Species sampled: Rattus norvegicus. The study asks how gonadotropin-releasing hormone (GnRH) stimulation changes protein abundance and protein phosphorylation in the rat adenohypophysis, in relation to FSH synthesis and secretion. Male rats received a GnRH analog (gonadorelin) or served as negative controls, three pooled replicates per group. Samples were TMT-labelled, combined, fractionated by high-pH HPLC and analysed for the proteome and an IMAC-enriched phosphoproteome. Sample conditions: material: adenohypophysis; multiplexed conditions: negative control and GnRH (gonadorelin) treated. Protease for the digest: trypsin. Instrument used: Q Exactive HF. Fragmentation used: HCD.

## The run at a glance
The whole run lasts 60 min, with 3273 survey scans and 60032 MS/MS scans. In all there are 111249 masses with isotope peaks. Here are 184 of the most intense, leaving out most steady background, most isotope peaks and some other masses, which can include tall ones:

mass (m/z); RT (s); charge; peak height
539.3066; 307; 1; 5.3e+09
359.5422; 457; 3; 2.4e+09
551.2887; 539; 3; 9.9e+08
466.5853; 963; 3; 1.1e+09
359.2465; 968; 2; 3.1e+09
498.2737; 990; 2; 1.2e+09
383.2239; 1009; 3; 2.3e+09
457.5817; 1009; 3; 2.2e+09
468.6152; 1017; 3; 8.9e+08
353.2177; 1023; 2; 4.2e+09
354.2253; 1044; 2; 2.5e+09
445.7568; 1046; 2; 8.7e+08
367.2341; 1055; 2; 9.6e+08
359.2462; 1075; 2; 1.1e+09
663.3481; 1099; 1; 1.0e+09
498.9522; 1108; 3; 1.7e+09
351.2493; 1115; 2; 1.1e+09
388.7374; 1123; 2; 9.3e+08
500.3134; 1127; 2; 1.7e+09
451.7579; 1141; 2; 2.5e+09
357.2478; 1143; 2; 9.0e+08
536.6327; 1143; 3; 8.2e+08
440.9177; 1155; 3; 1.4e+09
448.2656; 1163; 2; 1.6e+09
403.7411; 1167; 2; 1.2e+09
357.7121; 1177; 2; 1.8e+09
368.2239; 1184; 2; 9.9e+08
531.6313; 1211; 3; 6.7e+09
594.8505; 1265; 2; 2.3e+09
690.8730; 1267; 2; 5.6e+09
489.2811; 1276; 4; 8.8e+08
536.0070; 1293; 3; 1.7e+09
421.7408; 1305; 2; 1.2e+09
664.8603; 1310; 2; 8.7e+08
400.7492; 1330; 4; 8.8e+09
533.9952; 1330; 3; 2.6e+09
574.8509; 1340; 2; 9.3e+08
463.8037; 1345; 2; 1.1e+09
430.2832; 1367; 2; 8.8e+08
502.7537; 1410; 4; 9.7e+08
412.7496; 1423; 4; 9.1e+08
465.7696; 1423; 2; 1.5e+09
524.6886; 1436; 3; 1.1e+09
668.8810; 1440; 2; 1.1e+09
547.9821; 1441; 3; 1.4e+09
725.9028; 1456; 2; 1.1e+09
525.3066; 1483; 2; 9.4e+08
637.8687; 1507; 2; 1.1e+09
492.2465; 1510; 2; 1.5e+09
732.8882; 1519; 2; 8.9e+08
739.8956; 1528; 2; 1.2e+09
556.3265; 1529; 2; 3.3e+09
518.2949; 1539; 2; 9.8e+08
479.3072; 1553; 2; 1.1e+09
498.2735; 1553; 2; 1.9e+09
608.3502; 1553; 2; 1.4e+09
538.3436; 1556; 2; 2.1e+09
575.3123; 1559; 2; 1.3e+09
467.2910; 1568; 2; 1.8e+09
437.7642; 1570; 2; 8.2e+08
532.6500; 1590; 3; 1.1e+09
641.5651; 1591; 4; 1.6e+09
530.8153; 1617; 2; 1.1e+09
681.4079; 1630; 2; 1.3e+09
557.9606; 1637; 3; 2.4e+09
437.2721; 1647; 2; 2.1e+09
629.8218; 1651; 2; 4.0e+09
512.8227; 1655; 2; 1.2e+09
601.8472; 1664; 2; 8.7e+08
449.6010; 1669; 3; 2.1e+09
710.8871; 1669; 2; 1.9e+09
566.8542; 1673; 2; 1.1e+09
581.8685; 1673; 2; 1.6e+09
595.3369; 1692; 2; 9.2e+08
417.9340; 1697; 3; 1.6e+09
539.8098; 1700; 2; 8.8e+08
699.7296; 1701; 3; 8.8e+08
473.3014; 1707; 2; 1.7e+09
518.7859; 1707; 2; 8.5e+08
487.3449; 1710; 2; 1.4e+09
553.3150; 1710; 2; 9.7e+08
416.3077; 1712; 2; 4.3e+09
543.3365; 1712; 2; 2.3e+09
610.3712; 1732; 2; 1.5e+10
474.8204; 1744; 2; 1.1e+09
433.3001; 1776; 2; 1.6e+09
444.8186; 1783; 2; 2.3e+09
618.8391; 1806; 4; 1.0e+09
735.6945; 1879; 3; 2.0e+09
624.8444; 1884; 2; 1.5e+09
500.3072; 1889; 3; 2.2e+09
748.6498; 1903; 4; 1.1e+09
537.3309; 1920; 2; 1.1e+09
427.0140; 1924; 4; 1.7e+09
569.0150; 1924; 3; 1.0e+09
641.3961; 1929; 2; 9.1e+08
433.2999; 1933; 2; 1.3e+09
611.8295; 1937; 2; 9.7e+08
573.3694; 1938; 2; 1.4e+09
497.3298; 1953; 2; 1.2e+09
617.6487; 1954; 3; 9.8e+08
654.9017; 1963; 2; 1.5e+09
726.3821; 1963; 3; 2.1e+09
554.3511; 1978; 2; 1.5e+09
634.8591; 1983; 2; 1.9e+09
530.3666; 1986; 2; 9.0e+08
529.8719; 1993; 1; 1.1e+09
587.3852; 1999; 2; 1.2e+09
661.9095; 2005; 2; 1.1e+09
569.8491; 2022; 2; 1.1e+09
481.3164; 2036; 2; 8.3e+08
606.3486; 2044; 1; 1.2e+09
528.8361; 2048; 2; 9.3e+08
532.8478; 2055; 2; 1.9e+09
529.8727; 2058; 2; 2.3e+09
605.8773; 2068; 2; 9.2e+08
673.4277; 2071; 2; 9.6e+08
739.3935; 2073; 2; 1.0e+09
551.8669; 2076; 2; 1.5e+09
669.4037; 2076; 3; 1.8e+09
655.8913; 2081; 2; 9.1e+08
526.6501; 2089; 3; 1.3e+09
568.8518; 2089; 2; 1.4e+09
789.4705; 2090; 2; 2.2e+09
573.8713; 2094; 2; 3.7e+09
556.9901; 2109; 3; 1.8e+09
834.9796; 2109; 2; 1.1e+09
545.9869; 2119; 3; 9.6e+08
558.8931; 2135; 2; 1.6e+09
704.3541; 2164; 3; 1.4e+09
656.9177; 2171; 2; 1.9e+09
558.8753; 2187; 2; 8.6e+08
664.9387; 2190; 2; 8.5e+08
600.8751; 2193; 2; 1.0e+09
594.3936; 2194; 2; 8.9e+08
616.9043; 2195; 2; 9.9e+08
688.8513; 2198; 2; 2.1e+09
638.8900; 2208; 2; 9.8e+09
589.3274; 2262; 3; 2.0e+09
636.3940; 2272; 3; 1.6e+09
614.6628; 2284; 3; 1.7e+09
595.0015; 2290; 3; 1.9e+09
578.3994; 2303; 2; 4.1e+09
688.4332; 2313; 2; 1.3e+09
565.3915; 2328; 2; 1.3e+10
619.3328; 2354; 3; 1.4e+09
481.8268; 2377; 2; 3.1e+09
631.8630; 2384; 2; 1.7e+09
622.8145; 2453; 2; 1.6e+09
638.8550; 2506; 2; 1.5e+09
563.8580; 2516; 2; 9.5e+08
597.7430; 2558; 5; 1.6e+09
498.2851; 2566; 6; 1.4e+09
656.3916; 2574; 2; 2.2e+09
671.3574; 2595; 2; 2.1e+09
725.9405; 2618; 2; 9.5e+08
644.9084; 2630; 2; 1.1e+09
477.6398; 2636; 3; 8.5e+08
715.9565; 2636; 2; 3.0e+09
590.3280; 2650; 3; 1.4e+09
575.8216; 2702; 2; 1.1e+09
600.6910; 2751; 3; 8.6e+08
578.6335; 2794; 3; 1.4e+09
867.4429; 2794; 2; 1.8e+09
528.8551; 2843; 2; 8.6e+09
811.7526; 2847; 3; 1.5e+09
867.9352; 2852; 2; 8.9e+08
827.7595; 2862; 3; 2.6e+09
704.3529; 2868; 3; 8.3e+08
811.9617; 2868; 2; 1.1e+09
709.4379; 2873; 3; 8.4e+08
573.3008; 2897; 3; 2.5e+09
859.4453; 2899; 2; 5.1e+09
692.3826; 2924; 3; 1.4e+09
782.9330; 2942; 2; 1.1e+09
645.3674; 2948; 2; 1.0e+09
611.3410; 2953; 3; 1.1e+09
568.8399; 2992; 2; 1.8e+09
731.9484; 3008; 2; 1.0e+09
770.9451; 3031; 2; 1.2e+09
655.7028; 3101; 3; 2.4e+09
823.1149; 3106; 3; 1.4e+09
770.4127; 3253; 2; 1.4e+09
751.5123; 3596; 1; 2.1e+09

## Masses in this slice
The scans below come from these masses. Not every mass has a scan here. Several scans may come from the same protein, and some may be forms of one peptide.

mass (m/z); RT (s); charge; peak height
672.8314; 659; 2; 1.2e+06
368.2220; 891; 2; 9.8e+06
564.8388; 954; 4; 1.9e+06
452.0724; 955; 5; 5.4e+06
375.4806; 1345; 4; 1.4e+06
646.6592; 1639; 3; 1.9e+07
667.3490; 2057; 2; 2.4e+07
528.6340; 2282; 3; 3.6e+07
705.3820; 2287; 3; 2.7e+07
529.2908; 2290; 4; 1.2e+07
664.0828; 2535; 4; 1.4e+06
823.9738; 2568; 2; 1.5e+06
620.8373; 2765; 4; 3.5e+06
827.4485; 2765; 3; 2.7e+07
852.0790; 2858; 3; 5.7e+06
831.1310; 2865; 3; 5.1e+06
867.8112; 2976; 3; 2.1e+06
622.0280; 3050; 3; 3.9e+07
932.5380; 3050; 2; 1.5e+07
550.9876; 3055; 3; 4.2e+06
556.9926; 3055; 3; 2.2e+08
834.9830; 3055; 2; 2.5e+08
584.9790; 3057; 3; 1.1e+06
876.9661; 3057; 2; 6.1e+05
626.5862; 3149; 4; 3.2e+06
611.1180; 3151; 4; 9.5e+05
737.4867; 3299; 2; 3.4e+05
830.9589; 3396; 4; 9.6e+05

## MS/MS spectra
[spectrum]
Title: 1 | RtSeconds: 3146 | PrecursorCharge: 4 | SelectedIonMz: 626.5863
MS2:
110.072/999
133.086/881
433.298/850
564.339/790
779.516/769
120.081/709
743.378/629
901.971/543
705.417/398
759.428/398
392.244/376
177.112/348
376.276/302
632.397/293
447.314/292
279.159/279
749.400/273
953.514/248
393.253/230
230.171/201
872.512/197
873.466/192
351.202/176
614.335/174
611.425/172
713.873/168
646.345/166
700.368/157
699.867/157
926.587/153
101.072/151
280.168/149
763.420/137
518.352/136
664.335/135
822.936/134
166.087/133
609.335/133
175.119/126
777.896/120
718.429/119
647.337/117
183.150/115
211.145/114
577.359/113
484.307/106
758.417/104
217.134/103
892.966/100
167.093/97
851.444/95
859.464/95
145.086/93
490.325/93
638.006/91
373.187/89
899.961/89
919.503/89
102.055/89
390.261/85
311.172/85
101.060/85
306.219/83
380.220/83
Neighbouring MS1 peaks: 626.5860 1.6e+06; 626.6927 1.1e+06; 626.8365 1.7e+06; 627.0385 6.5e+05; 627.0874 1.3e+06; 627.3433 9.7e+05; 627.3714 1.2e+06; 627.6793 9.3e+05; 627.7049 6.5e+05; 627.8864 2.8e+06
Marked peaks: 376.276 y_1 +K[TMT6plex] | 433.298 y_2 +G | 564.339 y_3 +M | 351.202 y_4++ +H | 758.417 y_5 +G | 859.464 y_6 +T | 664.335 y_10++ | 713.873 y_11++ +V | 777.896 y_12++ +Q | 851.444 y_13++ +F | 899.961 y_14++ +P | 490.325 b_2 +[TMT6plex]-FL | 577.359 b_3 +S | 705.417 b_4 +Q | 373.187 internal QPF | 101.072 immonium Q | 110.072 immonium H | 120.081 immonium F | 230.171 cleaved tag
Suggested sequence: [TMT6plex]-FLSQPFQVAEVFTGHMGK[TMT6plex] + a sodium ion in place of a proton (+21.982 Da) (site open), 90%
From: ATP synthase F(1) complex catalytic subunit beta, mitochondrial (Atp5f1b, P10719)

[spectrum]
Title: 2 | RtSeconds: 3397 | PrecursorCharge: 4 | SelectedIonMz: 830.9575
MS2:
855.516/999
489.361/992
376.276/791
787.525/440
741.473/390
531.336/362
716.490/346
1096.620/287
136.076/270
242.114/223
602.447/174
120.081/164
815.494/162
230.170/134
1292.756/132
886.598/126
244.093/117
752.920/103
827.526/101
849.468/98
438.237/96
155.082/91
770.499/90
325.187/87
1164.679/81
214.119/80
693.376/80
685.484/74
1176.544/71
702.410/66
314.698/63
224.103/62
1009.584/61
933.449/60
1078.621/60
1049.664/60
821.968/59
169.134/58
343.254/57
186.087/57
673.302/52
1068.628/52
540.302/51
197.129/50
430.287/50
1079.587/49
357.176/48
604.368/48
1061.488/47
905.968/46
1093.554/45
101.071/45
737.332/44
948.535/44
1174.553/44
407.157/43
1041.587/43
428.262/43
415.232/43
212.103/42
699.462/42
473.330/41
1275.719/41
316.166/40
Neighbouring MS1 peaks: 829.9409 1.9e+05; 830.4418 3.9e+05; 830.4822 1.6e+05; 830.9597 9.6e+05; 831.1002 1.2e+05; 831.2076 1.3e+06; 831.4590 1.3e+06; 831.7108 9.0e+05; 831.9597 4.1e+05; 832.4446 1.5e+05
Marked peaks: 376.276 y_1 +K[TMT6plex] | 489.361 y_2 +L | 602.447 y_3 +L | 716.490 y_4 +N | 787.525 y_5 +A | 886.598 y_6 +V | 1049.664 y_7 +Y | 1164.679 y_8 +D | 343.254 b_1 +[TMT6plex]-I | 430.287 b_2 +S | 531.336 b_3 +T | 741.473 b_5 +PL | 855.516 b_6 +N | 1009.584 b_8 +PG | 1096.620 b_9 +S | 1292.756 b_11 +PV | 699.462 y_4-NH3 | 770.499 y_5-NH3 | 1078.621 b_9-H2O | 1079.587 b_9-NH3 | 1275.719 b_11-NH3 | 827.526 a_6 | 1068.628 a_9 | 155.082 internal PG | 169.134 internal PV-CO | 186.087 internal AN | 197.129 internal PV | 212.103 internal NP | 224.103 internal PGS-H2O | 242.114 internal PGS | 244.093 internal QD | 325.187 internal PLN | 357.176 internal IQD | 407.157 internal QDY | 438.237 internal PGSPV | 673.302 internal PVSNQM[Oxidation] | 101.071 immonium Q | 120.081 immonium F | 136.076 immonium Y | 230.170 cleaved tag
Suggested sequence: [TMT6plex]-ISTPLNPGSPVSNQM[Oxidation]FIQDYVANLLK[TMT6plex], 99%
From: Exportin-1 (Xpo1, Q80U96)

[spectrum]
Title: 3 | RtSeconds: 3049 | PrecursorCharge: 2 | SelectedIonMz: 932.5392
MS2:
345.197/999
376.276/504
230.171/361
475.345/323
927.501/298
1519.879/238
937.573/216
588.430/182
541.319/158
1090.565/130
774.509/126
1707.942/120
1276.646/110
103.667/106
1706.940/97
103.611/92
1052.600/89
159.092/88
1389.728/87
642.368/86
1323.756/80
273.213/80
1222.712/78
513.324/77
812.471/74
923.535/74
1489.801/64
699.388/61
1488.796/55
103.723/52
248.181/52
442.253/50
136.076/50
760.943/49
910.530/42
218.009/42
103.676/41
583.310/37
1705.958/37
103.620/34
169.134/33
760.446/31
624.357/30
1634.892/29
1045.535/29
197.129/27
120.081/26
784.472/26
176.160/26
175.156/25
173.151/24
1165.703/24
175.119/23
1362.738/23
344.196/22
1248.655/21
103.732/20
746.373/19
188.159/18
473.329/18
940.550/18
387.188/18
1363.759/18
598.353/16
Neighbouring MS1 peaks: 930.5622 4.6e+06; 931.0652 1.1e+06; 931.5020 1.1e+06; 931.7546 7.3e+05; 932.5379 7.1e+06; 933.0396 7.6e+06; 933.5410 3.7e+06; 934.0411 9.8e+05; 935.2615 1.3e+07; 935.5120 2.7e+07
Marked peaks: 376.276 y_1 +K[TMT6plex] | 475.345 y_2 +V | 588.430 y_3 +I | 774.509 y_4 +W | 937.573 y_5 +Y | 1052.600 y_6 +D | 1222.712 y_8 +GL | 1323.756 y_9 +T | 1519.879 y_11 +PV | 760.446 y_11++ | 345.197 b_1 +[TMT6plex]-D | 442.253 b_2 +P | 541.319 b_3 +V | 642.368 b_4 +T | 699.388 b_5 +G | 812.471 b_6 +L | 927.501 b_7 +D | 1090.565 b_8 +Y | 1276.646 b_9 +W | 1389.728 b_10 +I | 1488.796 b_11 +V | 624.357 b_4-H2O | 513.324 a_3 | 1248.655 a_9 | 923.535 precursor-H2O++ | 169.134 internal PV-CO | 197.129 internal PV | 387.188 internal TGLD | 583.310 internal PVTGLD | 136.076 immonium Y | 159.092 immonium W | 230.171 cleaved tag | 760.943 y_11++ isotope | 1489.801 b_11 isotope
Suggested sequence: [TMT6plex]-DPVTGLDYWIVK[TMT6plex], 99%
From: Dipeptidyl peptidase 1 (Ctsc, P80067)

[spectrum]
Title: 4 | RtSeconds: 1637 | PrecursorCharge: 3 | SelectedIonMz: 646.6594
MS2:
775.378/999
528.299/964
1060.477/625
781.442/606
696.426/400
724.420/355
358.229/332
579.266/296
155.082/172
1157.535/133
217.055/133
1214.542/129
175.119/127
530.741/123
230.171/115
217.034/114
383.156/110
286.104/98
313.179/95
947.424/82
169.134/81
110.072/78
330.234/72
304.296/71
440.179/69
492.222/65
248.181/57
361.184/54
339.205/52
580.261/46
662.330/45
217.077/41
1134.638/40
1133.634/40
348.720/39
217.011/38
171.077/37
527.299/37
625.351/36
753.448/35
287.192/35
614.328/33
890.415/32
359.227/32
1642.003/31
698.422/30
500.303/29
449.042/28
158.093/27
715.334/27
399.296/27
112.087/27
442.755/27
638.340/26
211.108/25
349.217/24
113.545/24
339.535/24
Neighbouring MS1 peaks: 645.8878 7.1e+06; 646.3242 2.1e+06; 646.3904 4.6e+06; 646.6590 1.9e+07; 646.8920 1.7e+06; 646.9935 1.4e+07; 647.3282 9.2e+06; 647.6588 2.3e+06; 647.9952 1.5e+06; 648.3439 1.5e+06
Marked peaks: 175.119 y_1 +R | 361.184 y_3 +GE | 492.222 y_4 +M | 662.330 y_6 +GL | 775.378 y_7 +P[Oxidation] | 947.424 y_9 +GD | 1060.477 y_10 +P[Oxidation] | 530.741 y_10++ | 1157.535 y_11 +P | 579.266 y_11++ | 1214.542 y_12 +G | 287.192 b_1 +[TMT6plex]-G | 358.229 b_2 +A | 528.299 b_4 +P[Oxidation]G | 625.351 b_5 +P | 724.420 b_6 +V | 781.442 b_7 +G | 158.093 y_1-NH3 | 330.234 a_2 | 500.303 a_4 | 696.426 a_6 | 753.448 a_7 | 155.082 internal GP | 171.077 internal P[Oxidation]G | 211.108 internal PP[Oxidation] | 286.104 internal P[Oxidation]GD | 383.156 internal PP[Oxidation]GD | 112.087 immonium R-NH3 | 230.171 cleaved tag
Suggested sequence: [TMT6plex]-GAP[Oxidation]GPVGPP[Oxidation]GDP[Oxidation]GLMGER, 75%
From: Collagen alpha-1(VI) chain (Col6a1, D3ZUL3), if the peptide is right

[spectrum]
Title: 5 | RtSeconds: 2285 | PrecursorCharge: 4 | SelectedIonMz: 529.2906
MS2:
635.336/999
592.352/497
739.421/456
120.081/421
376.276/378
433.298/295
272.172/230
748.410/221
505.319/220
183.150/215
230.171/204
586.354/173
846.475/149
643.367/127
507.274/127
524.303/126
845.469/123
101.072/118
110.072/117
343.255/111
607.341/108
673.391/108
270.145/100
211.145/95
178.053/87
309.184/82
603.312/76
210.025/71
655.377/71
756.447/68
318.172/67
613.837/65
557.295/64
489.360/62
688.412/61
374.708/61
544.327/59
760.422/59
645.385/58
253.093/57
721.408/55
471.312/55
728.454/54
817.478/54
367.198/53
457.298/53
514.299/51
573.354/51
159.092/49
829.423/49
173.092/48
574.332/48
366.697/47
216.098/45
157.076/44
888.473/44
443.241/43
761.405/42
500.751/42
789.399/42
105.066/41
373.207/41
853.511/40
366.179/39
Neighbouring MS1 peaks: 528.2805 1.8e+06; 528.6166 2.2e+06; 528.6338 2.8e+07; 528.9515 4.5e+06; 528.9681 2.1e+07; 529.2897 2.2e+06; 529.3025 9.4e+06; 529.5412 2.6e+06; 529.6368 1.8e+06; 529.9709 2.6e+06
Marked peaks: 272.172 y_2 +PR | 514.299 y_4 +LE | 748.410 y_6 +PH | 374.708 y_6++ | 443.241 y_7++ +H | 500.751 y_8++ +D | 557.295 y_9++ +I | 613.837 y_10++ +L | 343.255 b_1 +[TMT6plex]-I | 586.354 b_3 +WG | 673.391 b_4 +S | 760.422 b_5 +S | 888.473 b_6 +Q | 655.377 b_4-H2O | 101.072 immonium Q | 110.072 immonium H | 159.092 immonium W | 230.171 cleaved tag
Suggested sequence: [TMT6plex]-IWGSSQLIDHPHLEPR, 99%
From: Serine/threonine-protein phosphatase 2A activator (Ptpa, F7FF51)

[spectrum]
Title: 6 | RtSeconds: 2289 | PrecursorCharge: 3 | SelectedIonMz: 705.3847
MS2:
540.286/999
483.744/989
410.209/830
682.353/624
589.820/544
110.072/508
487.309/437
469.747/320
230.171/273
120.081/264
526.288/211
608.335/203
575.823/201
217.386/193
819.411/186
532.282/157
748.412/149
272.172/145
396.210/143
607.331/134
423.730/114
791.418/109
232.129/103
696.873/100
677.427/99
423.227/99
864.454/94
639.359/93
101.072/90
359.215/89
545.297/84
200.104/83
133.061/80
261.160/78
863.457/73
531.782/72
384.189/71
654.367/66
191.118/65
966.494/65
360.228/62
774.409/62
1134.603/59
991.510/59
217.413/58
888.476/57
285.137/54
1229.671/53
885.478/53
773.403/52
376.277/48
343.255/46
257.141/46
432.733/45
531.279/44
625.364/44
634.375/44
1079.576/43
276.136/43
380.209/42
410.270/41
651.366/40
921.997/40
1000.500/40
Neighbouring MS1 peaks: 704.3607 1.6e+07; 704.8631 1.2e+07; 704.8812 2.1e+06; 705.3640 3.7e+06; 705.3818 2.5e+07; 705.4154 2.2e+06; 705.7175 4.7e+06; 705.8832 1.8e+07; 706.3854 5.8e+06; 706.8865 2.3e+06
Same neutral mass as scan 5, in a different charge state and at about the same time. Shared peaks include that scan's b_1, b_6, y_2 and y_6.
Marked peaks: 272.172 y_2 +PR | 651.366 y_5 +HLE | 748.412 y_6 +P | 885.478 y_7 +H | 1000.500 y_8 +D | 343.255 b_1 +[TMT6plex]-I | 888.476 b_6 | 1229.671 b_9 +LID | 921.997 b_14++ | 384.189 y_3-NH3 | 101.072 immonium Q | 110.072 immonium H | 230.171 cleaved tag
Suggested sequence: [TMT6plex]-IWGSSQLIDHPHLEPR, 75%
From: Serine/threonine-protein phosphatase 2A activator (Ptpa, F7FF51), if the peptide is right

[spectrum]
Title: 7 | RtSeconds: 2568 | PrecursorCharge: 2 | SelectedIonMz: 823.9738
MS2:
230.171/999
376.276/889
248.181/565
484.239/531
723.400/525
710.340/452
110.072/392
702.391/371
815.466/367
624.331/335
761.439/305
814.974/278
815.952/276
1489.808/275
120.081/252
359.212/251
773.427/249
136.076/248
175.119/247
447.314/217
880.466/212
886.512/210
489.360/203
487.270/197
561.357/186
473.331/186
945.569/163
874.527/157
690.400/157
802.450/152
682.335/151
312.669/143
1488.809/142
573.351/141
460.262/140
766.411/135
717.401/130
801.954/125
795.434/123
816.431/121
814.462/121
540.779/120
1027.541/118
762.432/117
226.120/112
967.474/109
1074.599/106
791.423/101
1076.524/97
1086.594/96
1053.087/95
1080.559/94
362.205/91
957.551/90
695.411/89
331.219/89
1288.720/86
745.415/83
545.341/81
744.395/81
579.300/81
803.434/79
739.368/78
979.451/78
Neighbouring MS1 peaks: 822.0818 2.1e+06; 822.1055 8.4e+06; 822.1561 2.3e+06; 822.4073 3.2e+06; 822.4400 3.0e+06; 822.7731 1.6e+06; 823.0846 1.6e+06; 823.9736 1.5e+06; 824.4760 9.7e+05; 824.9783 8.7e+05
Marked peaks: 376.276 y_1 +K[TMT6plex] | 447.314 y_2 +A | 561.357 y_3 +N | 690.400 y_4 +E | 761.439 y_5 +A | 874.527 y_6 +I | 945.569 y_7 +A | 1074.599 y_8 +E | 1288.720 y_10 +TL | 359.212 b_1 +[TMT6plex]-E | 460.262 b_2 +T | 573.351 b_3 +L | 702.391 b_4 +E | 773.427 b_5 +A | 886.512 b_6 +I | 957.551 b_7 +A | 1086.594 b_8 +E | 331.219 a_1 | 814.974 precursor-H2O++ | 815.466 precursor-NH3++ | 230.171 cleaved tag
Suggested sequence: [TMT6plex]-ETLEAIAENAK[TMT6plex], 99%
From: CCA tRNA nucleotidyltransferase 1, mitochondrial (Trnt1, Q4VBH2)

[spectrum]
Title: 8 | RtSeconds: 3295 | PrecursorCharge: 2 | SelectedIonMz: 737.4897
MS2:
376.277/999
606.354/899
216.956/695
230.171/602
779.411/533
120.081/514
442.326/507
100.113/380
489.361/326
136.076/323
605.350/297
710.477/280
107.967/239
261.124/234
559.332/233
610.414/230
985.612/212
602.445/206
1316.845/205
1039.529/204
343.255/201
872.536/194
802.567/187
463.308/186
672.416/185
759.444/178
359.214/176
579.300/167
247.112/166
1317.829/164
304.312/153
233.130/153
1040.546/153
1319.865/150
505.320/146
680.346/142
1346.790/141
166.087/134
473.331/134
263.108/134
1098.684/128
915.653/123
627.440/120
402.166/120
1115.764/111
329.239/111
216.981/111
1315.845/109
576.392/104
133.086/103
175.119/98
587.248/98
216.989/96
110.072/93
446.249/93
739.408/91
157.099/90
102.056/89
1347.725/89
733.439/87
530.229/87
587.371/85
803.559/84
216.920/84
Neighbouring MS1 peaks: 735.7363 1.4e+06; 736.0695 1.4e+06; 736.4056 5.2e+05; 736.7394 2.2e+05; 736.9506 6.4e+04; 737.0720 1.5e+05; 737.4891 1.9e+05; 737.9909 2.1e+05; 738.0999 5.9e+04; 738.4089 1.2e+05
Marked peaks: 376.277 y_1 +K[TMT6plex] | 489.361 y_2 +I | 602.445 y_3 +L | 802.567 y_5 +SL | 915.653 y_6 +L | 1115.764 y_8 +SI | 359.214 b_1 +[TMT6plex]-E | 446.249 b_2 +S | 559.332 b_3 +I | 672.416 b_4 +L | 759.444 b_5 +S | 872.536 b_6 +L | 985.612 b_7 +L | 1098.684 b_8 +I | 102.056 immonium E | 230.171 cleaved tag
Suggested sequence: [TMT6plex]-ESILSLLIK[TMT6plex], 99%
From: E3 ubiquitin-protein ligase (Ubr3, D4A7F0)

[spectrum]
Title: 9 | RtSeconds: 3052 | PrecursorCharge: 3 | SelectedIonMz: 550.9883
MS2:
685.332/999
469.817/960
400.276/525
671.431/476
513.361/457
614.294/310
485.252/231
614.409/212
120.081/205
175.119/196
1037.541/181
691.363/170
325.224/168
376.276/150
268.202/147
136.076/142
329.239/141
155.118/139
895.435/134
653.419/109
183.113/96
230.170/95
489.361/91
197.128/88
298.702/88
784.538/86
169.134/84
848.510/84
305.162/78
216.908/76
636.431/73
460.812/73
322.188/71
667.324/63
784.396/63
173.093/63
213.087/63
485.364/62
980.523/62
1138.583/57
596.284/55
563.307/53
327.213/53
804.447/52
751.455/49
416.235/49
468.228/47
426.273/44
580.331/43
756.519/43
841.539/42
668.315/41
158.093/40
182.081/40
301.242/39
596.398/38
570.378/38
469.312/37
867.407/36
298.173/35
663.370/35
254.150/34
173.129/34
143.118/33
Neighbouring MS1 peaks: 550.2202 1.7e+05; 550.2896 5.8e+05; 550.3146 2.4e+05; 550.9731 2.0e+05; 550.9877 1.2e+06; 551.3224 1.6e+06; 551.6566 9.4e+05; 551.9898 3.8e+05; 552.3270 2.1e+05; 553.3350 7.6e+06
Marked peaks: 175.119 y_1 +R | 322.188 y_2 +F | 485.252 y_3 +Y | 614.294 y_4 +E | 685.332 y_5 +A | 784.396 y_6 +V | 980.523 y_8 +LT[Dehydrated] | 1037.541 y_9 +G | 1138.583 y_10 +T | 329.239 b_1 +[TMT6plex]-V | 400.276 b_2 +A | 513.361 b_3 +L | 614.409 b_4 +T | 671.431 b_5 +G | 158.093 y_1-NH3 | 305.162 y_2-NH3 | 468.228 y_3-NH3 | 596.284 y_4-H2O | 667.324 y_5-H2O | 596.398 b_4-H2O | 653.419 b_5-H2O | 301.242 a_1 | 485.364 a_3 | 155.118 internal T[Dehydrated]V-CO | 169.134 internal LT[Dehydrated]-CO | 183.113 internal T[Dehydrated]V | 197.128 internal LT[Dehydrated] | 254.150 internal GLT[Dehydrated] | 120.081 immonium F | 136.076 immonium Y | 230.170 cleaved tag
Suggested sequence: [TMT6plex]-VALTGLT[Dehydrated]VAEYFR, 90%
From: ATP synthase F(1) complex catalytic subunit beta, mitochondrial (Atp5f1b, P10719)

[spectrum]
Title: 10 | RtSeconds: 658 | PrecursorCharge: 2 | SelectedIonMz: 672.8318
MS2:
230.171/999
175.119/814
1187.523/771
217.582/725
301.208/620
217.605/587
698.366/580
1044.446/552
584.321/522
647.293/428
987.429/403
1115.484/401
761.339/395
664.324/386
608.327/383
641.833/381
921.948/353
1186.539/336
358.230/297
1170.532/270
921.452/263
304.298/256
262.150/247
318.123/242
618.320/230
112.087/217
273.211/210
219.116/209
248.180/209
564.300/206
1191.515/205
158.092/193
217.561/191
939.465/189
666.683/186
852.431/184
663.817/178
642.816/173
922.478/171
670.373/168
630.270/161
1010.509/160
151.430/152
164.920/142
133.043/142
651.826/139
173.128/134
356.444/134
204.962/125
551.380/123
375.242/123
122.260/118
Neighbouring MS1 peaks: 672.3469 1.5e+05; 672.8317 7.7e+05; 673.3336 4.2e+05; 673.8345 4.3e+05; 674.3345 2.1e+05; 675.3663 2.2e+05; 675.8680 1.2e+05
Marked peaks: 175.119 y_1 +R | 647.293 y_6 | 761.339 y_7 +N | 987.429 y_9 +PE | 1044.446 y_10 +G | 301.208 b_1 +[TMT6plex]-A | 358.230 b_2 +G | 584.321 b_4 +PE | 698.366 b_5 +N | 852.431 b_7 +PG | 939.465 b_8 +S | 1010.509 b_9 +A | 1170.532 b_10 +C[Carbamidomethyl] | 158.092 y_1-NH3 | 318.123 y_2-NH3 | 630.270 y_6-NH3 | 921.452 b_8-H2O | 273.211 a_1 | 670.373 a_5 | 663.817 precursor-H2O++ | 664.324 precursor-NH3++ | 112.087 immonium R-NH3 | 133.043 immonium C(cam) | 230.171 cleaved tag
Suggested sequence: [TMT6plex]-AGPENPGSAC[Carbamidomethyl]R, 99%
From: Coagulation factor V (F5, A0A0G2K3W2)

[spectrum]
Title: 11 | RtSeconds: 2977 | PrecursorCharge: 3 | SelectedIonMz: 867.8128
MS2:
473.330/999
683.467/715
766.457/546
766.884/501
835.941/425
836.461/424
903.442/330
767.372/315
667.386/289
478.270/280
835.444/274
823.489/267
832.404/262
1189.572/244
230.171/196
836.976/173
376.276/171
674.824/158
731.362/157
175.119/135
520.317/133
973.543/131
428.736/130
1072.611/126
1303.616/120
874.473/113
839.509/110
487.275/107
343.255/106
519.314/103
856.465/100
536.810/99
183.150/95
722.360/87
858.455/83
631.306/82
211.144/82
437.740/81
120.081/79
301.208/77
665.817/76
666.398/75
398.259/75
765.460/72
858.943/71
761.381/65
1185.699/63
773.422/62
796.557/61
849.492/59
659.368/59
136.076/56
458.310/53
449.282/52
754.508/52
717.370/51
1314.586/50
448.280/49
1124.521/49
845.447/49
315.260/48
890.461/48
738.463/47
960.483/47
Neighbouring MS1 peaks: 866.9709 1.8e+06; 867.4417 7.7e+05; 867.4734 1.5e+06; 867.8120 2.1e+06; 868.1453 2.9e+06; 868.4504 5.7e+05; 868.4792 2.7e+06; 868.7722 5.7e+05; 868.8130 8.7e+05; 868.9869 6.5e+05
Marked peaks: 376.276 y_1 +K[TMT6plex] | 473.330 y_2 +P | 683.467 y_4 +PI | 796.557 y_5 +I | 659.368 b_4 | 631.306 b_9++ | 674.824 b_10++ +S | 731.362 b_11++ +I | 766.884 b_12++ +A | 832.404 b_13++ +M | 903.442 b_15++ +AA | 665.817 b_10-H2O++ | 722.360 b_11-H2O++ | 230.171 cleaved tag
Suggested sequence: [TMT6plex]-RGTDEC[Carbamidomethyl]AIESIAMAAIPIPK[TMT6plex], 99%
From: Dipeptidyl peptidase 1 (Ctsc, P80067)

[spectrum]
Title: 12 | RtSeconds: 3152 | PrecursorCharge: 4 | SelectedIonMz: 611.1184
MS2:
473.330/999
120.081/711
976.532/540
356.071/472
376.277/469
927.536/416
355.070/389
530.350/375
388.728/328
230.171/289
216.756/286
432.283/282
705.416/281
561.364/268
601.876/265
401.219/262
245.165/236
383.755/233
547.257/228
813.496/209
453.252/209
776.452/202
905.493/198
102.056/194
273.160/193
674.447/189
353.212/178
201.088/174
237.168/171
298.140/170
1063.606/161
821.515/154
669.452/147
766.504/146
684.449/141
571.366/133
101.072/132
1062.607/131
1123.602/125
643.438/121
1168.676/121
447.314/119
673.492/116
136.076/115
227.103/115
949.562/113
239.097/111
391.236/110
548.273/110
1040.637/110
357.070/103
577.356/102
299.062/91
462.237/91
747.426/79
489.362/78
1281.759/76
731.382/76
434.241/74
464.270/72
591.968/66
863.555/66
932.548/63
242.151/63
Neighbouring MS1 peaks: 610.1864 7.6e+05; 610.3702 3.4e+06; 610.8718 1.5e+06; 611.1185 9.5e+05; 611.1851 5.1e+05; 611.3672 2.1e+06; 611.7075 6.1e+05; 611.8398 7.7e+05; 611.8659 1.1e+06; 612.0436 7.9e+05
Marked peaks: 376.277 y_1 +K[TMT6plex] | 473.330 y_2 +P | 237.168 y_2++ | 669.452 y_4 +PV | 766.504 y_5 +P | 383.755 y_5++ | 863.555 y_6 +P | 432.283 y_6++ | 571.366 b_3 +[TMT6plex]-LLD | 684.449 b_4 +L | 813.496 b_5 +E | 927.536 b_6 +N | 1168.676 b_8 +IQ | 1281.759 b_9 +I | 298.140 internal PEA | 391.236 internal PPPV | 101.072 immonium Q | 102.056 immonium E | 230.171 cleaved tag
Suggested sequence: [TMT6plex]-LLDLENIQIPEAPPPVPK[TMT6plex], 99%
From: a variant or close relative of Engulfment and cell motility 1 (Elmo1, G8CYZ7)

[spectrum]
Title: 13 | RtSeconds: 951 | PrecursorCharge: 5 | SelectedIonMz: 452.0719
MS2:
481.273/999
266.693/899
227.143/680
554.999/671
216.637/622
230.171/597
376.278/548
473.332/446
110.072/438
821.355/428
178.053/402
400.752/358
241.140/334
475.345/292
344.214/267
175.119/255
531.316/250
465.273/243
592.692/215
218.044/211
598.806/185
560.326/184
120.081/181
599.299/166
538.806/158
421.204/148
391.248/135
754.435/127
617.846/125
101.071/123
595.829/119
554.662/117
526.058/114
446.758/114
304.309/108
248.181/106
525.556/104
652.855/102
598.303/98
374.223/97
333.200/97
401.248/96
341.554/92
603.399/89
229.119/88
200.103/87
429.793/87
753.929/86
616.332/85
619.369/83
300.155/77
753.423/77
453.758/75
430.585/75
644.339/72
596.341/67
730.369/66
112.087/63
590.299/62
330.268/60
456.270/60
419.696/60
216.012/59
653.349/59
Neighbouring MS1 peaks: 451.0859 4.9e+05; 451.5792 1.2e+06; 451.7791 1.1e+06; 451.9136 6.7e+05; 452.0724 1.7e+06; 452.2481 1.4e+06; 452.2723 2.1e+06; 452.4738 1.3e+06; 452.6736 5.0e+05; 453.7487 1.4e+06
Marked peaks: 376.278 y_1 +K[TMT6plex] | 473.332 y_2 +P | 560.326 y_5++ +C[Carbamidomethyl]K[TMT6plex]E | 617.846 y_6++ +D | 531.316 y_7+++ +K[TMT6plex] | 554.999 y_8+++ +A | 592.692 y_9+++ +I | 344.214 b_2 +[TMT6plex]-GG | 481.273 b_3 +H | 241.140 b_3++ | 333.200 b_5++ +IA | 341.554 b_6+++ +K[TMT6plex] | 110.072 immonium H | 230.171 cleaved tag
Suggested sequence: [TMT6plex]-GGHIAK[TMT6plex]DC[Carbamidomethyl]K[TMT6plex]EPK[TMT6plex], 99%
From: CCHC-type zinc finger nucleic acid binding protein (Cnbp, P62634)

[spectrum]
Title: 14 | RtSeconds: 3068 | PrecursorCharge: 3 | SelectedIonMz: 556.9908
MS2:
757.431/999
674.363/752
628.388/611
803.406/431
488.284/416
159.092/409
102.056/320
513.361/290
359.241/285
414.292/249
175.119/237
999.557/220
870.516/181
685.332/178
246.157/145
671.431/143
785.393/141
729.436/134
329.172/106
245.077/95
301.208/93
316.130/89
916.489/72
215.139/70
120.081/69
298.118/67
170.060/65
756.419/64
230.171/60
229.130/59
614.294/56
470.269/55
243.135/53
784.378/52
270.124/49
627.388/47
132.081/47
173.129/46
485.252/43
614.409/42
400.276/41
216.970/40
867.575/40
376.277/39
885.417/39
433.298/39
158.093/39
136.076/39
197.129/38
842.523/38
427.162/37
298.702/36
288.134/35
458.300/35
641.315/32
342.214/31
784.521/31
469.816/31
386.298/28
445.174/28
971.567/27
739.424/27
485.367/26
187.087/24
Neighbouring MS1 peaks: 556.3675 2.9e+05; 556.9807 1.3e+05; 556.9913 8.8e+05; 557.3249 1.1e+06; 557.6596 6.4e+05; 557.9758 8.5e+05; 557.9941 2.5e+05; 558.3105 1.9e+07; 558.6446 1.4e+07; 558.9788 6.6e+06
Compared with scan 9, the neutral mass is about 18.01 Da heavier. Recurring here: that scan's b_2, b_3, b_4, b_5, y_1, y_3, y_4 and y_5.
Marked peaks: 175.119 y_1 +R | 485.252 y_3 +YF | 614.294 y_4 +E | 685.332 y_5 +A | 400.276 b_2 +[TMT6plex]-VA | 513.361 b_3 +L | 614.409 b_4 +T | 671.431 b_5 +G | 784.521 b_6 +L | 158.093 y_1-NH3 | 485.367 a_3 | 102.056 immonium E | 120.081 immonium F | 136.076 immonium Y | 230.171 cleaved tag
Suggested sequence: [TMT6plex]-VALTGLTVAEYFR, 90%
From: ATP synthase F(1) complex catalytic subunit beta, mitochondrial (Atp5f1b, P10719)

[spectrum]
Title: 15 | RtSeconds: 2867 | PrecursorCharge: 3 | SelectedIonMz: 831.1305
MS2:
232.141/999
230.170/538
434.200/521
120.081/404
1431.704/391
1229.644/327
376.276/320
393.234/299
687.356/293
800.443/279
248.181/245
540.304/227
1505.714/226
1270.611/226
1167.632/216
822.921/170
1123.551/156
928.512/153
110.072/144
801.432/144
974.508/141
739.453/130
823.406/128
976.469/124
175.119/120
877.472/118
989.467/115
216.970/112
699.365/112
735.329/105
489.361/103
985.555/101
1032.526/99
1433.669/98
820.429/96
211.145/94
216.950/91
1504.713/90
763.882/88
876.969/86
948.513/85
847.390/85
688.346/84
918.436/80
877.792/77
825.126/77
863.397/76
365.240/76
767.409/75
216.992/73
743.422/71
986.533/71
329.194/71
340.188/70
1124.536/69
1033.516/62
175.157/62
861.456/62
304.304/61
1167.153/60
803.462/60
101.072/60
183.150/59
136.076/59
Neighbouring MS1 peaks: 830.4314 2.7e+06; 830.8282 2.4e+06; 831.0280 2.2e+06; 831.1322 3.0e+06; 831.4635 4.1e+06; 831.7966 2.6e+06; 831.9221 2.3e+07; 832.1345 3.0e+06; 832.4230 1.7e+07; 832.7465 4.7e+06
Marked peaks: 376.276 y_1 +K[TMT6plex] | 489.361 y_2 +I | 739.453 y_4 +SY | 699.365 b_8++ | 763.882 b_9++ +E | 820.429 b_10++ +L | 876.969 b_11++ +L | 825.126 precursor-H2O+++ | 101.072 immonium Q | 136.076 immonium Y | 230.170 cleaved tag | 877.472 b_11++ isotope
Suggested sequence: [TMT6plex]-SGYQMEK[TMT6plex]DELLSYIK[TMT6plex], 90%
From: CCA tRNA nucleotidyltransferase 1, mitochondrial (Trnt1, Q4VBH2)
Likely co-fragmented peptide: [TMT6plex]-YFFLQSVDSDGR, charge 2, m/z 831.92; its peaks: 175.119 y_1 | 232.141 y_2 | 434.200 y_4 | 540.304 b_2 | 735.329 y_7 | 928.512 b_5 | 976.469 y_9 | 1229.644 b_8 | 1270.611 y_11 | 1431.704 b_10

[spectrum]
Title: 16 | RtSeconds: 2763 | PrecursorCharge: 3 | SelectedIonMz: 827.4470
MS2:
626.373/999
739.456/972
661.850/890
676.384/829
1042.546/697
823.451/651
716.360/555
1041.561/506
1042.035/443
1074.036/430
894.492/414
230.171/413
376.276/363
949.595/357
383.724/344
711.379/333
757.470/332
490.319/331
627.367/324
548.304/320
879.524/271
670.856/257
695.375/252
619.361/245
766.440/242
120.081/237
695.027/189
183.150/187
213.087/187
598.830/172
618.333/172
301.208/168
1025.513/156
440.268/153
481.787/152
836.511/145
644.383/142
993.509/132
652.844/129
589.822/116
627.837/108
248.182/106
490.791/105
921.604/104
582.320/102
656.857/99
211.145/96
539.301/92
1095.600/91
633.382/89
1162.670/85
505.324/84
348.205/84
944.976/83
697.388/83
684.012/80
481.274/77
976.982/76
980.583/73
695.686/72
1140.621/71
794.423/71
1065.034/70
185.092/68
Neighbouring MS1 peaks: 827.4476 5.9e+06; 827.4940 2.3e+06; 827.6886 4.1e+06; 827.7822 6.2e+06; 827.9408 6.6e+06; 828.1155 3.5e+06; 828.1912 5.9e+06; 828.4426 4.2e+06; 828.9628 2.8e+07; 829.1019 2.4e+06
Marked peaks: 376.276 y_1 +K[TMT6plex] | 490.319 y_2 +N | 619.361 y_3 +E | 676.384 y_4 +G | 823.451 y_5 +F | 894.492 y_6 +A | 1041.561 y_7 +F | 1140.621 y_8 +V | 481.274 b_2 +[TMT6plex]-NH | 582.320 b_3 +T | 348.205 b_4++ +L | 766.440 b_5 +A | 383.724 b_5++ | 879.524 b_6 +L | 440.268 b_6++ | 980.583 b_7 +T | 490.791 b_7++ | 1095.600 b_8 +D | 548.304 b_8++ | 598.830 b_9++ +T | 670.856 b_11++ +GS | 481.787 b_7-H2O++ | 539.301 b_8-H2O++ | 589.822 b_9-H2O++ | 618.333 b_10-H2O++ | 661.850 b_11-H2O++ | 711.379 b_12-H2O++ | 120.081 immonium F | 230.171 cleaved tag
Suggested sequence: [TMT6plex]-NHTLALTDTGSVFAFGENK[TMT6plex], 99%
From: Protein RCC2 (Rcc2, F1LVV4)

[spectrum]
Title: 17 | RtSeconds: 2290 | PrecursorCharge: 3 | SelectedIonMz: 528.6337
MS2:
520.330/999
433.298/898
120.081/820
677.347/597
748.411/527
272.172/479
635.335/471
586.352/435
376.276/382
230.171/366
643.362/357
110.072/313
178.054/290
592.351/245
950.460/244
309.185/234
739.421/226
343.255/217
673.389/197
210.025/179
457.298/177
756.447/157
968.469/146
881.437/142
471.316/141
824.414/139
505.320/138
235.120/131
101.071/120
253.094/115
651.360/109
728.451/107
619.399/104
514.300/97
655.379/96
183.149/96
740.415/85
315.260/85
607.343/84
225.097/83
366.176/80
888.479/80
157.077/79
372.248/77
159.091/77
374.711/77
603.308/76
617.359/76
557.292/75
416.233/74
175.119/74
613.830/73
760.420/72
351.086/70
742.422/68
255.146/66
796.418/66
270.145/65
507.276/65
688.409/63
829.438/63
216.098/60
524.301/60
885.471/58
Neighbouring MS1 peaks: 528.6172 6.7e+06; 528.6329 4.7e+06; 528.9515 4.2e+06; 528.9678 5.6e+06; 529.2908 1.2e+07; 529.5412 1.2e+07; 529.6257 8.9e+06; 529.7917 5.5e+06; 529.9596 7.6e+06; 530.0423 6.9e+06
Relative to scan 5, this peptide measures about 530.25 Da lighter. The peaks in common include that scan's y_2, y_4, y_6, y_6++, y_9++ and y_10++.
Marked peaks: 175.119 y_1 +R | 272.172 y_2 +P | 514.300 y_4 +LE | 651.360 y_5 +H | 748.411 y_6 +P | 374.711 y_6++ | 885.471 y_7 +H | 557.292 y_9++ +ID | 613.830 y_10++ +L | 471.316 b_2 +[TMT6plex]-QL | 592.351 b_8++ | 255.146 y_2-NH3 | 101.071 immonium Q | 110.072 immonium H | 230.171 cleaved tag
Suggested sequence: [TMT6plex]-QLIDHPHLEPR, 98%
From: Serine/threonine-protein phosphatase 2A activator (Ptpa, F7FF51)

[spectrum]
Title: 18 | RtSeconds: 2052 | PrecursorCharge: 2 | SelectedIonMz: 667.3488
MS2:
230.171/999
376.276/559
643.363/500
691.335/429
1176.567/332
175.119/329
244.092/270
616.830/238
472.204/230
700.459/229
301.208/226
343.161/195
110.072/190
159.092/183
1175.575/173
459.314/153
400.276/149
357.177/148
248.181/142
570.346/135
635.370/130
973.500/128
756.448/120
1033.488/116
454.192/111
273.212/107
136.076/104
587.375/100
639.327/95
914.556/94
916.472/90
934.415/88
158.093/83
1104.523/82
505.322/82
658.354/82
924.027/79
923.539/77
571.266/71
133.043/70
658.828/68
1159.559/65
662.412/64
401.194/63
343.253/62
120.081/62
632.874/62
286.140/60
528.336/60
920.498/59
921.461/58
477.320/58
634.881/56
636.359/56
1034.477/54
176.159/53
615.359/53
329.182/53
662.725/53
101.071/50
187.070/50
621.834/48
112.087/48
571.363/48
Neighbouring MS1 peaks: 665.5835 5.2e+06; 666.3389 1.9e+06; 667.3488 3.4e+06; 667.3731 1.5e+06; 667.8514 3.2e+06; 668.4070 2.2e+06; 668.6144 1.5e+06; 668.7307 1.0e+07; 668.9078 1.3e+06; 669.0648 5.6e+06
Marked peaks: 175.119 y_1 +R | 691.335 y_5 | 934.415 y_7 +QD | 1033.488 y_8 +V | 301.208 b_1 +[TMT6plex]-A | 400.276 b_2 +V | 528.336 b_3 +Q | 643.363 b_4 +D | 756.448 b_5 +L | 916.472 b_6 +C[Carbamidomethyl] | 973.500 b_7 +G | 158.093 y_1-NH3 | 401.194 y_3-NH3 | 273.212 a_1 | 658.828 precursor-NH3++ | 343.161 internal VQD | 357.177 internal QDL | 101.071 immonium Q | 112.087 immonium R-NH3 | 133.043 immonium C(cam) | 159.092 immonium W | 230.171 cleaved tag
Suggested sequence: [TMT6plex]-AVQDLC[Carbamidomethyl]GWR, 99%
From: Protein RCC2 (Rcc2, F1LVV4)

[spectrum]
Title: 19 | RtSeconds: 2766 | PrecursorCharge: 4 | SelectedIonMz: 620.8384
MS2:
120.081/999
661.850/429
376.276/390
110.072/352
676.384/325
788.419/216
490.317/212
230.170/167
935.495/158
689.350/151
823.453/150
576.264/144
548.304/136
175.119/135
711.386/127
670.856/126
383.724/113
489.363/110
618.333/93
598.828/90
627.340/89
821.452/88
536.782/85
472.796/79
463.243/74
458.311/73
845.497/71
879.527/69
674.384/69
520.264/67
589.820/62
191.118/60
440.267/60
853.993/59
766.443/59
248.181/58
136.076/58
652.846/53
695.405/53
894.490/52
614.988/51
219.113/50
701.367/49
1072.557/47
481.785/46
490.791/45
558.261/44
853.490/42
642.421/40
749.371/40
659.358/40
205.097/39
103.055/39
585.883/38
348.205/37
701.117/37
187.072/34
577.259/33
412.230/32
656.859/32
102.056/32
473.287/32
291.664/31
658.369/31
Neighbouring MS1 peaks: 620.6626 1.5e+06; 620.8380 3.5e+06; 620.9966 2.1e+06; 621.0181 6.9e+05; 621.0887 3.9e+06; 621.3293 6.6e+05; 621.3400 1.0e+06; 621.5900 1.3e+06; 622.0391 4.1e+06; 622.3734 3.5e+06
Same neutral mass as scan 16, at another charge and at about the same time. Recurring here: scan 16's b_8++, b_9++, b_11++, y_1, y_2, y_4, y_5 and y_6.
Marked peaks: 376.276 y_1 +K[TMT6plex] | 490.317 y_2 +N | 676.384 y_4 +GE | 823.453 y_5 +F | 412.230 y_5++ | 894.490 y_6 +A | 291.664 b_3++ +[TMT6plex]-NHT | 695.405 b_4 +L | 348.205 b_4++ | 766.443 b_5 +A | 383.724 b_5++ | 879.527 b_6 +L | 440.267 b_6++ | 490.791 b_7++ +T | 548.304 b_8++ +D | 598.828 b_9++ +T | 627.340 b_10++ +G | 670.856 b_11++ +S | 658.369 y_4-H2O | 659.358 y_4-NH3 | 481.785 b_7-H2O++ | 589.820 b_9-H2O++ | 618.333 b_10-H2O++ | 661.850 b_11-H2O++ | 711.386 b_12-H2O++ | 187.072 internal GE | 191.118 internal FA-CO | 205.097 internal FG | 219.113 internal FA | 102.056 immonium E | 110.072 immonium H | 120.081 immonium F | 230.170 cleaved tag
Suggested sequence: [TMT6plex]-NHTLALTDTGSVFAFGENK[TMT6plex], 99%
From: Protein RCC2 (Rcc2, F1LVV4)
Likely co-fragmented peptide: [TMT6plex]-AC[Carbamidomethyl]DLVHNFTDAVIR, charge 3, m/z 620.66; its peaks: 175.119 y_1 | 458.311 y_4 | 576.264 b_3 | 674.384 y_6 | 689.350 b_4 | 788.419 b_5 | 821.452 y_7 | 935.495 y_8 | 1072.557 y_9

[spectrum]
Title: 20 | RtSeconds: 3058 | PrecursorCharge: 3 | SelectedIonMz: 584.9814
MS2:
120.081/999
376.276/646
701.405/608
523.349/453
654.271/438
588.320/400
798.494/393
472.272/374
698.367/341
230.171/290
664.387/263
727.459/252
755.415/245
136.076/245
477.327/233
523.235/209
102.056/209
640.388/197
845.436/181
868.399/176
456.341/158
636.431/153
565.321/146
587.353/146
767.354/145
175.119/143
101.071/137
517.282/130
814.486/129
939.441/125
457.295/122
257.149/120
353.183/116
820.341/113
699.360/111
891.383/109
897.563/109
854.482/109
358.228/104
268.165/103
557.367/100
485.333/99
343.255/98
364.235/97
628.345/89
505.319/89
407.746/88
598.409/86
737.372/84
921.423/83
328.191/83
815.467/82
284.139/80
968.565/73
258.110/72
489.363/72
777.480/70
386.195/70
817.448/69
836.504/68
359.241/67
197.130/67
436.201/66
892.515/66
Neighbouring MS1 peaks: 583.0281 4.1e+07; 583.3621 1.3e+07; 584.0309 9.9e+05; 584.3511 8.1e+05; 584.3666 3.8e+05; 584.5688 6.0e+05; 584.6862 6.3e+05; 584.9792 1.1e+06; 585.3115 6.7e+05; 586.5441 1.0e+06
Marked peaks: 175.119 y_1 +R | 436.201 y_3 +C[Carbamidomethyl]T | 523.235 y_4 +S | 654.271 y_5 +M | 767.354 y_6 +L | 868.399 y_7 +T | 939.441 y_8 +A | 517.282 b_3 +[TMT6plex]-ATD | 588.320 b_4 +A | 701.405 b_5 +I | 814.486 b_6 +L | 921.423 y_8-H2O | 968.565 b_8-H2O | 230.171 cleaved tag
Suggested sequence: [TMT6plex]-ATDAILATLMSC[Carbamidomethyl]TR, 99%
From: Eukaryotic translation initiation factor 3 subunit D (Eif3d, Q6AYK8)

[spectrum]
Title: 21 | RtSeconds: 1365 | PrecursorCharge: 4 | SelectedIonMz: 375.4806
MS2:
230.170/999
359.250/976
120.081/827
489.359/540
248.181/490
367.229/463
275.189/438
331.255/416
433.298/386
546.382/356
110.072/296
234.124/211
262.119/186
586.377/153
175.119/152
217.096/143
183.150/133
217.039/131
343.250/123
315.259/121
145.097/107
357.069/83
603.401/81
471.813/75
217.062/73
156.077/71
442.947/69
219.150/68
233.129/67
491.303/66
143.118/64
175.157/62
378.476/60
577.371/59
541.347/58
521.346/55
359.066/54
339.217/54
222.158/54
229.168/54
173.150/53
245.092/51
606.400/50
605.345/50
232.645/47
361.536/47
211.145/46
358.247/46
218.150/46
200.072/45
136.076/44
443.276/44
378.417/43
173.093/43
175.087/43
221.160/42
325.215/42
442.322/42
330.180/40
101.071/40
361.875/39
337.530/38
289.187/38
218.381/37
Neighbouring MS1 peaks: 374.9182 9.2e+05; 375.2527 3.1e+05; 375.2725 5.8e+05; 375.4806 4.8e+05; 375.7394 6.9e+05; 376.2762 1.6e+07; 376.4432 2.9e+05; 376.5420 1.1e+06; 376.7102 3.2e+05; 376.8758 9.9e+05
Marked peaks: none
Suggested sequence: not identified

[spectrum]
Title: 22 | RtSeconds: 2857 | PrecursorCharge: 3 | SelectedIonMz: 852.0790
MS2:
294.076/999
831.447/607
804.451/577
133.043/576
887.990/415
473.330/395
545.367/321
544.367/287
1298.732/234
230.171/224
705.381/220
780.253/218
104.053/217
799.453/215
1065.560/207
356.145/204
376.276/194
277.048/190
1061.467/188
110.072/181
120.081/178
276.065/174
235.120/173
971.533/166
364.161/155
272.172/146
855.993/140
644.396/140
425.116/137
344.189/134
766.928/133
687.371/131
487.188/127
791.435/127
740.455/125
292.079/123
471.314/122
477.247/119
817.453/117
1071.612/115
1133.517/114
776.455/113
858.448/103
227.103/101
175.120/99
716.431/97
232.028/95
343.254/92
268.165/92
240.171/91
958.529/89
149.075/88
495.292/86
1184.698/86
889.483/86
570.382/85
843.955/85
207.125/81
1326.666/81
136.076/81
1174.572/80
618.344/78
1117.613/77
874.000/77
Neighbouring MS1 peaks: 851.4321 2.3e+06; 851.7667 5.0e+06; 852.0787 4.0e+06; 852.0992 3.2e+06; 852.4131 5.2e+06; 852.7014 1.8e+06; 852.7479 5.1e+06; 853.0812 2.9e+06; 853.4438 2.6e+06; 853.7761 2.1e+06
Marked peaks: 294.076 y_2 +C[Carbamidomethyl]D | 425.116 y_3 +M | 780.253 y_6 +PEE | 343.254 b_1 +[TMT6plex]-L | 471.314 b_2 +Q | 618.344 b_3 +M[Oxidation] | 705.381 b_4 +S | 804.451 b_5 +V | 958.529 b_7 +PG | 1071.612 b_8 +I | 1184.698 b_9 +L | 1298.732 b_10 +N | 766.928 b_12++ +PH | 831.447 b_13++ +E | 887.990 b_14++ +I | 1065.560 b_17++ +PEE | 276.065 y_2-H2O | 687.371 b_4-H2O | 740.455 b_5-CH4SO | 776.455 a_5 | 207.125 internal PH-CO | 227.103 internal PE | 235.120 internal PH | 268.165 internal PGI | 292.079 internal MC[Carbamidomethyl] | 356.145 internal PEE | 364.161 internal PHE | 477.247 internal PHEI | 487.188 internal PEEM | 495.292 internal PGILN | 104.053 immonium M | 110.072 immonium H | 133.043 immonium C(cam) | 230.171 cleaved tag
Suggested sequence: [TMT6plex]-LQM[Oxidation]SVPGILNPHEIPEEMC[Carbamidomethyl]D, 99%
From: Exportin-1 (Xpo1, Q80U96)

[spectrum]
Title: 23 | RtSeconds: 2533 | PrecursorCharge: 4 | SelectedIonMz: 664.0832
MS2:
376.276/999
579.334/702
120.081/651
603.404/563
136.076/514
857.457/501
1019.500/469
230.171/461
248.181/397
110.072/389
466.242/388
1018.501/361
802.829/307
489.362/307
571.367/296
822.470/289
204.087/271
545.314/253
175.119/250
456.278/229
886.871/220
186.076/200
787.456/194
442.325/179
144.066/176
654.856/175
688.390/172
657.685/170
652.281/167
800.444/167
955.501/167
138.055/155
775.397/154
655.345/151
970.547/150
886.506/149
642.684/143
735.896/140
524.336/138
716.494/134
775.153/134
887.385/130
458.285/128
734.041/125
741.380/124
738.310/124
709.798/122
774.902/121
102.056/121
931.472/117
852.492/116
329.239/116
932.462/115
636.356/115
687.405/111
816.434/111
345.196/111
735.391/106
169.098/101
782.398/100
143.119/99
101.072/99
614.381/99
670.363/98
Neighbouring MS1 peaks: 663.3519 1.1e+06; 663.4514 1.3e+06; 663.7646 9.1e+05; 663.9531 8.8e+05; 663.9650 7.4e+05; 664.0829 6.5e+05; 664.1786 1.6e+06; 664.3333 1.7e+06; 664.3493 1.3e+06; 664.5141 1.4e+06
Marked peaks: 376.276 y_1 +K[TMT6plex] | 489.362 y_2 +I | 603.404 y_3 +N | 716.494 y_4 +I | 652.281 b_10++ | 709.798 b_11++ +N[Deamidated] | 738.310 b_12++ +G | 802.829 b_13++ +E | 886.871 b_15-H2O++ | 102.056 immonium E | 110.072 immonium H | 120.081 immonium F | 230.171 cleaved tag
Suggested sequence: [TMT6plex]-C[Carbamidomethyl]EHDGVM[Oxidation]TGAN[Deamidated]GEVSFINIK[TMT6plex], 85%
From: Eukaryotic translation initiation factor 3 subunit D (Eif3d, Q6AYK8)

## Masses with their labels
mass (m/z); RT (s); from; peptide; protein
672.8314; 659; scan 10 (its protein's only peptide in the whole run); [TMT6plex]-AGPENPGSAC[Carbamidomethyl]R; Coagulation factor V (A0A0G2K3W2) (rests on one peptide)
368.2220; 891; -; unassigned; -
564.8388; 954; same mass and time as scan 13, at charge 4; [TMT6plex]-GGHIAK[TMT6plex]DC[Carbamidomethyl]K[TMT6plex]EPK[TMT6plex]; Cnbp
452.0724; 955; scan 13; [TMT6plex]-GGHIAK[TMT6plex]DC[Carbamidomethyl]K[TMT6plex]EPK[TMT6plex]; Cnbp
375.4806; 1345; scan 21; unassigned; -
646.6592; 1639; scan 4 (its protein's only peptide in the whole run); [TMT6plex]-GAP[Oxidation]GPVGPP[Oxidation]GDP[Oxidation]GLMGER (uncertain); Col6a1, if the peptide is right (rests on one peptide)
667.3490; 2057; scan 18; [TMT6plex]-AVQDLC[Carbamidomethyl]GWR; Rcc2
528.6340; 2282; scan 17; [TMT6plex]-QLIDHPHLEPR; Ptpa
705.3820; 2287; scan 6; [TMT6plex]-IWGSSQLIDHPHLEPR (uncertain); Ptpa, if the peptide is right
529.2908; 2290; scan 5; [TMT6plex]-IWGSSQLIDHPHLEPR; Ptpa
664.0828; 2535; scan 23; [TMT6plex]-C[Carbamidomethyl]EHDGVM[Oxidation]TGAN[Deamidated]GEVSFINIK[TMT6plex]; Eif3d
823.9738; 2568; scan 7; [TMT6plex]-ETLEAIAENAK[TMT6plex]; Trnt1
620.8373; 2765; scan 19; [TMT6plex]-NHTLALTDTGSVFAFGENK[TMT6plex]; Rcc2
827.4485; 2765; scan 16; [TMT6plex]-NHTLALTDTGSVFAFGENK[TMT6plex]; Rcc2
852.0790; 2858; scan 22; [TMT6plex]-LQM[Oxidation]SVPGILNPHEIPEEMC[Carbamidomethyl]D; Xpo1
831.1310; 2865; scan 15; [TMT6plex]-SGYQMEK[TMT6plex]DELLSYIK[TMT6plex]; Trnt1
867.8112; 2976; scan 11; [TMT6plex]-RGTDEC[Carbamidomethyl]AIESIAMAAIPIPK[TMT6plex]; Ctsc
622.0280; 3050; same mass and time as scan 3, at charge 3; [TMT6plex]-DPVTGLDYWIVK[TMT6plex]; Ctsc
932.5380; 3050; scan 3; [TMT6plex]-DPVTGLDYWIVK[TMT6plex]; Ctsc
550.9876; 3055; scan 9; [TMT6plex]-VALTGLT[Dehydrated]VAEYFR; Atp5f1b
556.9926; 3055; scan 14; [TMT6plex]-VALTGLTVAEYFR; Atp5f1b
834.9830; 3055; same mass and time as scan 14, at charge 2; [TMT6plex]-VALTGLTVAEYFR; Atp5f1b
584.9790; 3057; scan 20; [TMT6plex]-ATDAILATLMSC[Carbamidomethyl]TR; Eif3d
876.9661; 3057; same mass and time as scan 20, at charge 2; [TMT6plex]-ATDAILATLMSC[Carbamidomethyl]TR; Eif3d
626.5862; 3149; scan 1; [TMT6plex]-FLSQPFQVAEVFTGHMGK[TMT6plex] and a sodium ion in place of a proton (+21.982 Da), position not fixed by the fragments; Atp5f1b
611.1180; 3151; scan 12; [TMT6plex]-LLDLENIQIPEAPPPVPK[TMT6plex]; a variant or close relative of Elmo1
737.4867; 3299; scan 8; [TMT6plex]-ESILSLLIK[TMT6plex]; Ubr3
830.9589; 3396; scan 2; [TMT6plex]-ISTPLNPGSPVSNQM[Oxidation]FIQDYVANLLK[TMT6plex]; Xpo1

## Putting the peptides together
- Scans 1, 9 and 14: 2 peptides of ATP synthase F(1) complex catalytic subunit beta, mitochondrial (Atp5f1b, P10719). These scans cover residues 282-294 and 463-480 of its 529 residues.
- Scans 2 and 22: 2 peptides of Exportin-1 (Xpo1, Q80U96). These scans cover residues 958-983 and 1052-1071 of its 1071 residues.
- Scans 3 and 11: 2 peptides of Dipeptidyl peptidase 1 (Ctsc, P80067). These scans cover residues 414-425 and 442-461 of its 462 residues.
- Scans 5 and 17: 2 peptides of Serine/threonine-protein phosphatase 2A activator (Ptpa, F7FF51). These scans cover residues 221-236 of its 346 residues. Scan 6 may belong here too.
- Scans 7 and 15: 2 peptides of CCA tRNA nucleotidyltransferase 1, mitochondrial (Trnt1, Q4VBH2). These scans cover residues 218-228 and 418-432 of its 434 residues.
- Scans 16, 18 and 19: 2 peptides of Protein RCC2 (Rcc2, F1LVV4). These scans cover residues 210-228 and 421-429 of its 520 residues.
- Scans 20 and 23: 2 peptides of Eukaryotic translation initiation factor 3 subunit D (Eif3d, Q6AYK8). These scans cover residues 247-260 and 375-394 of its 548 residues.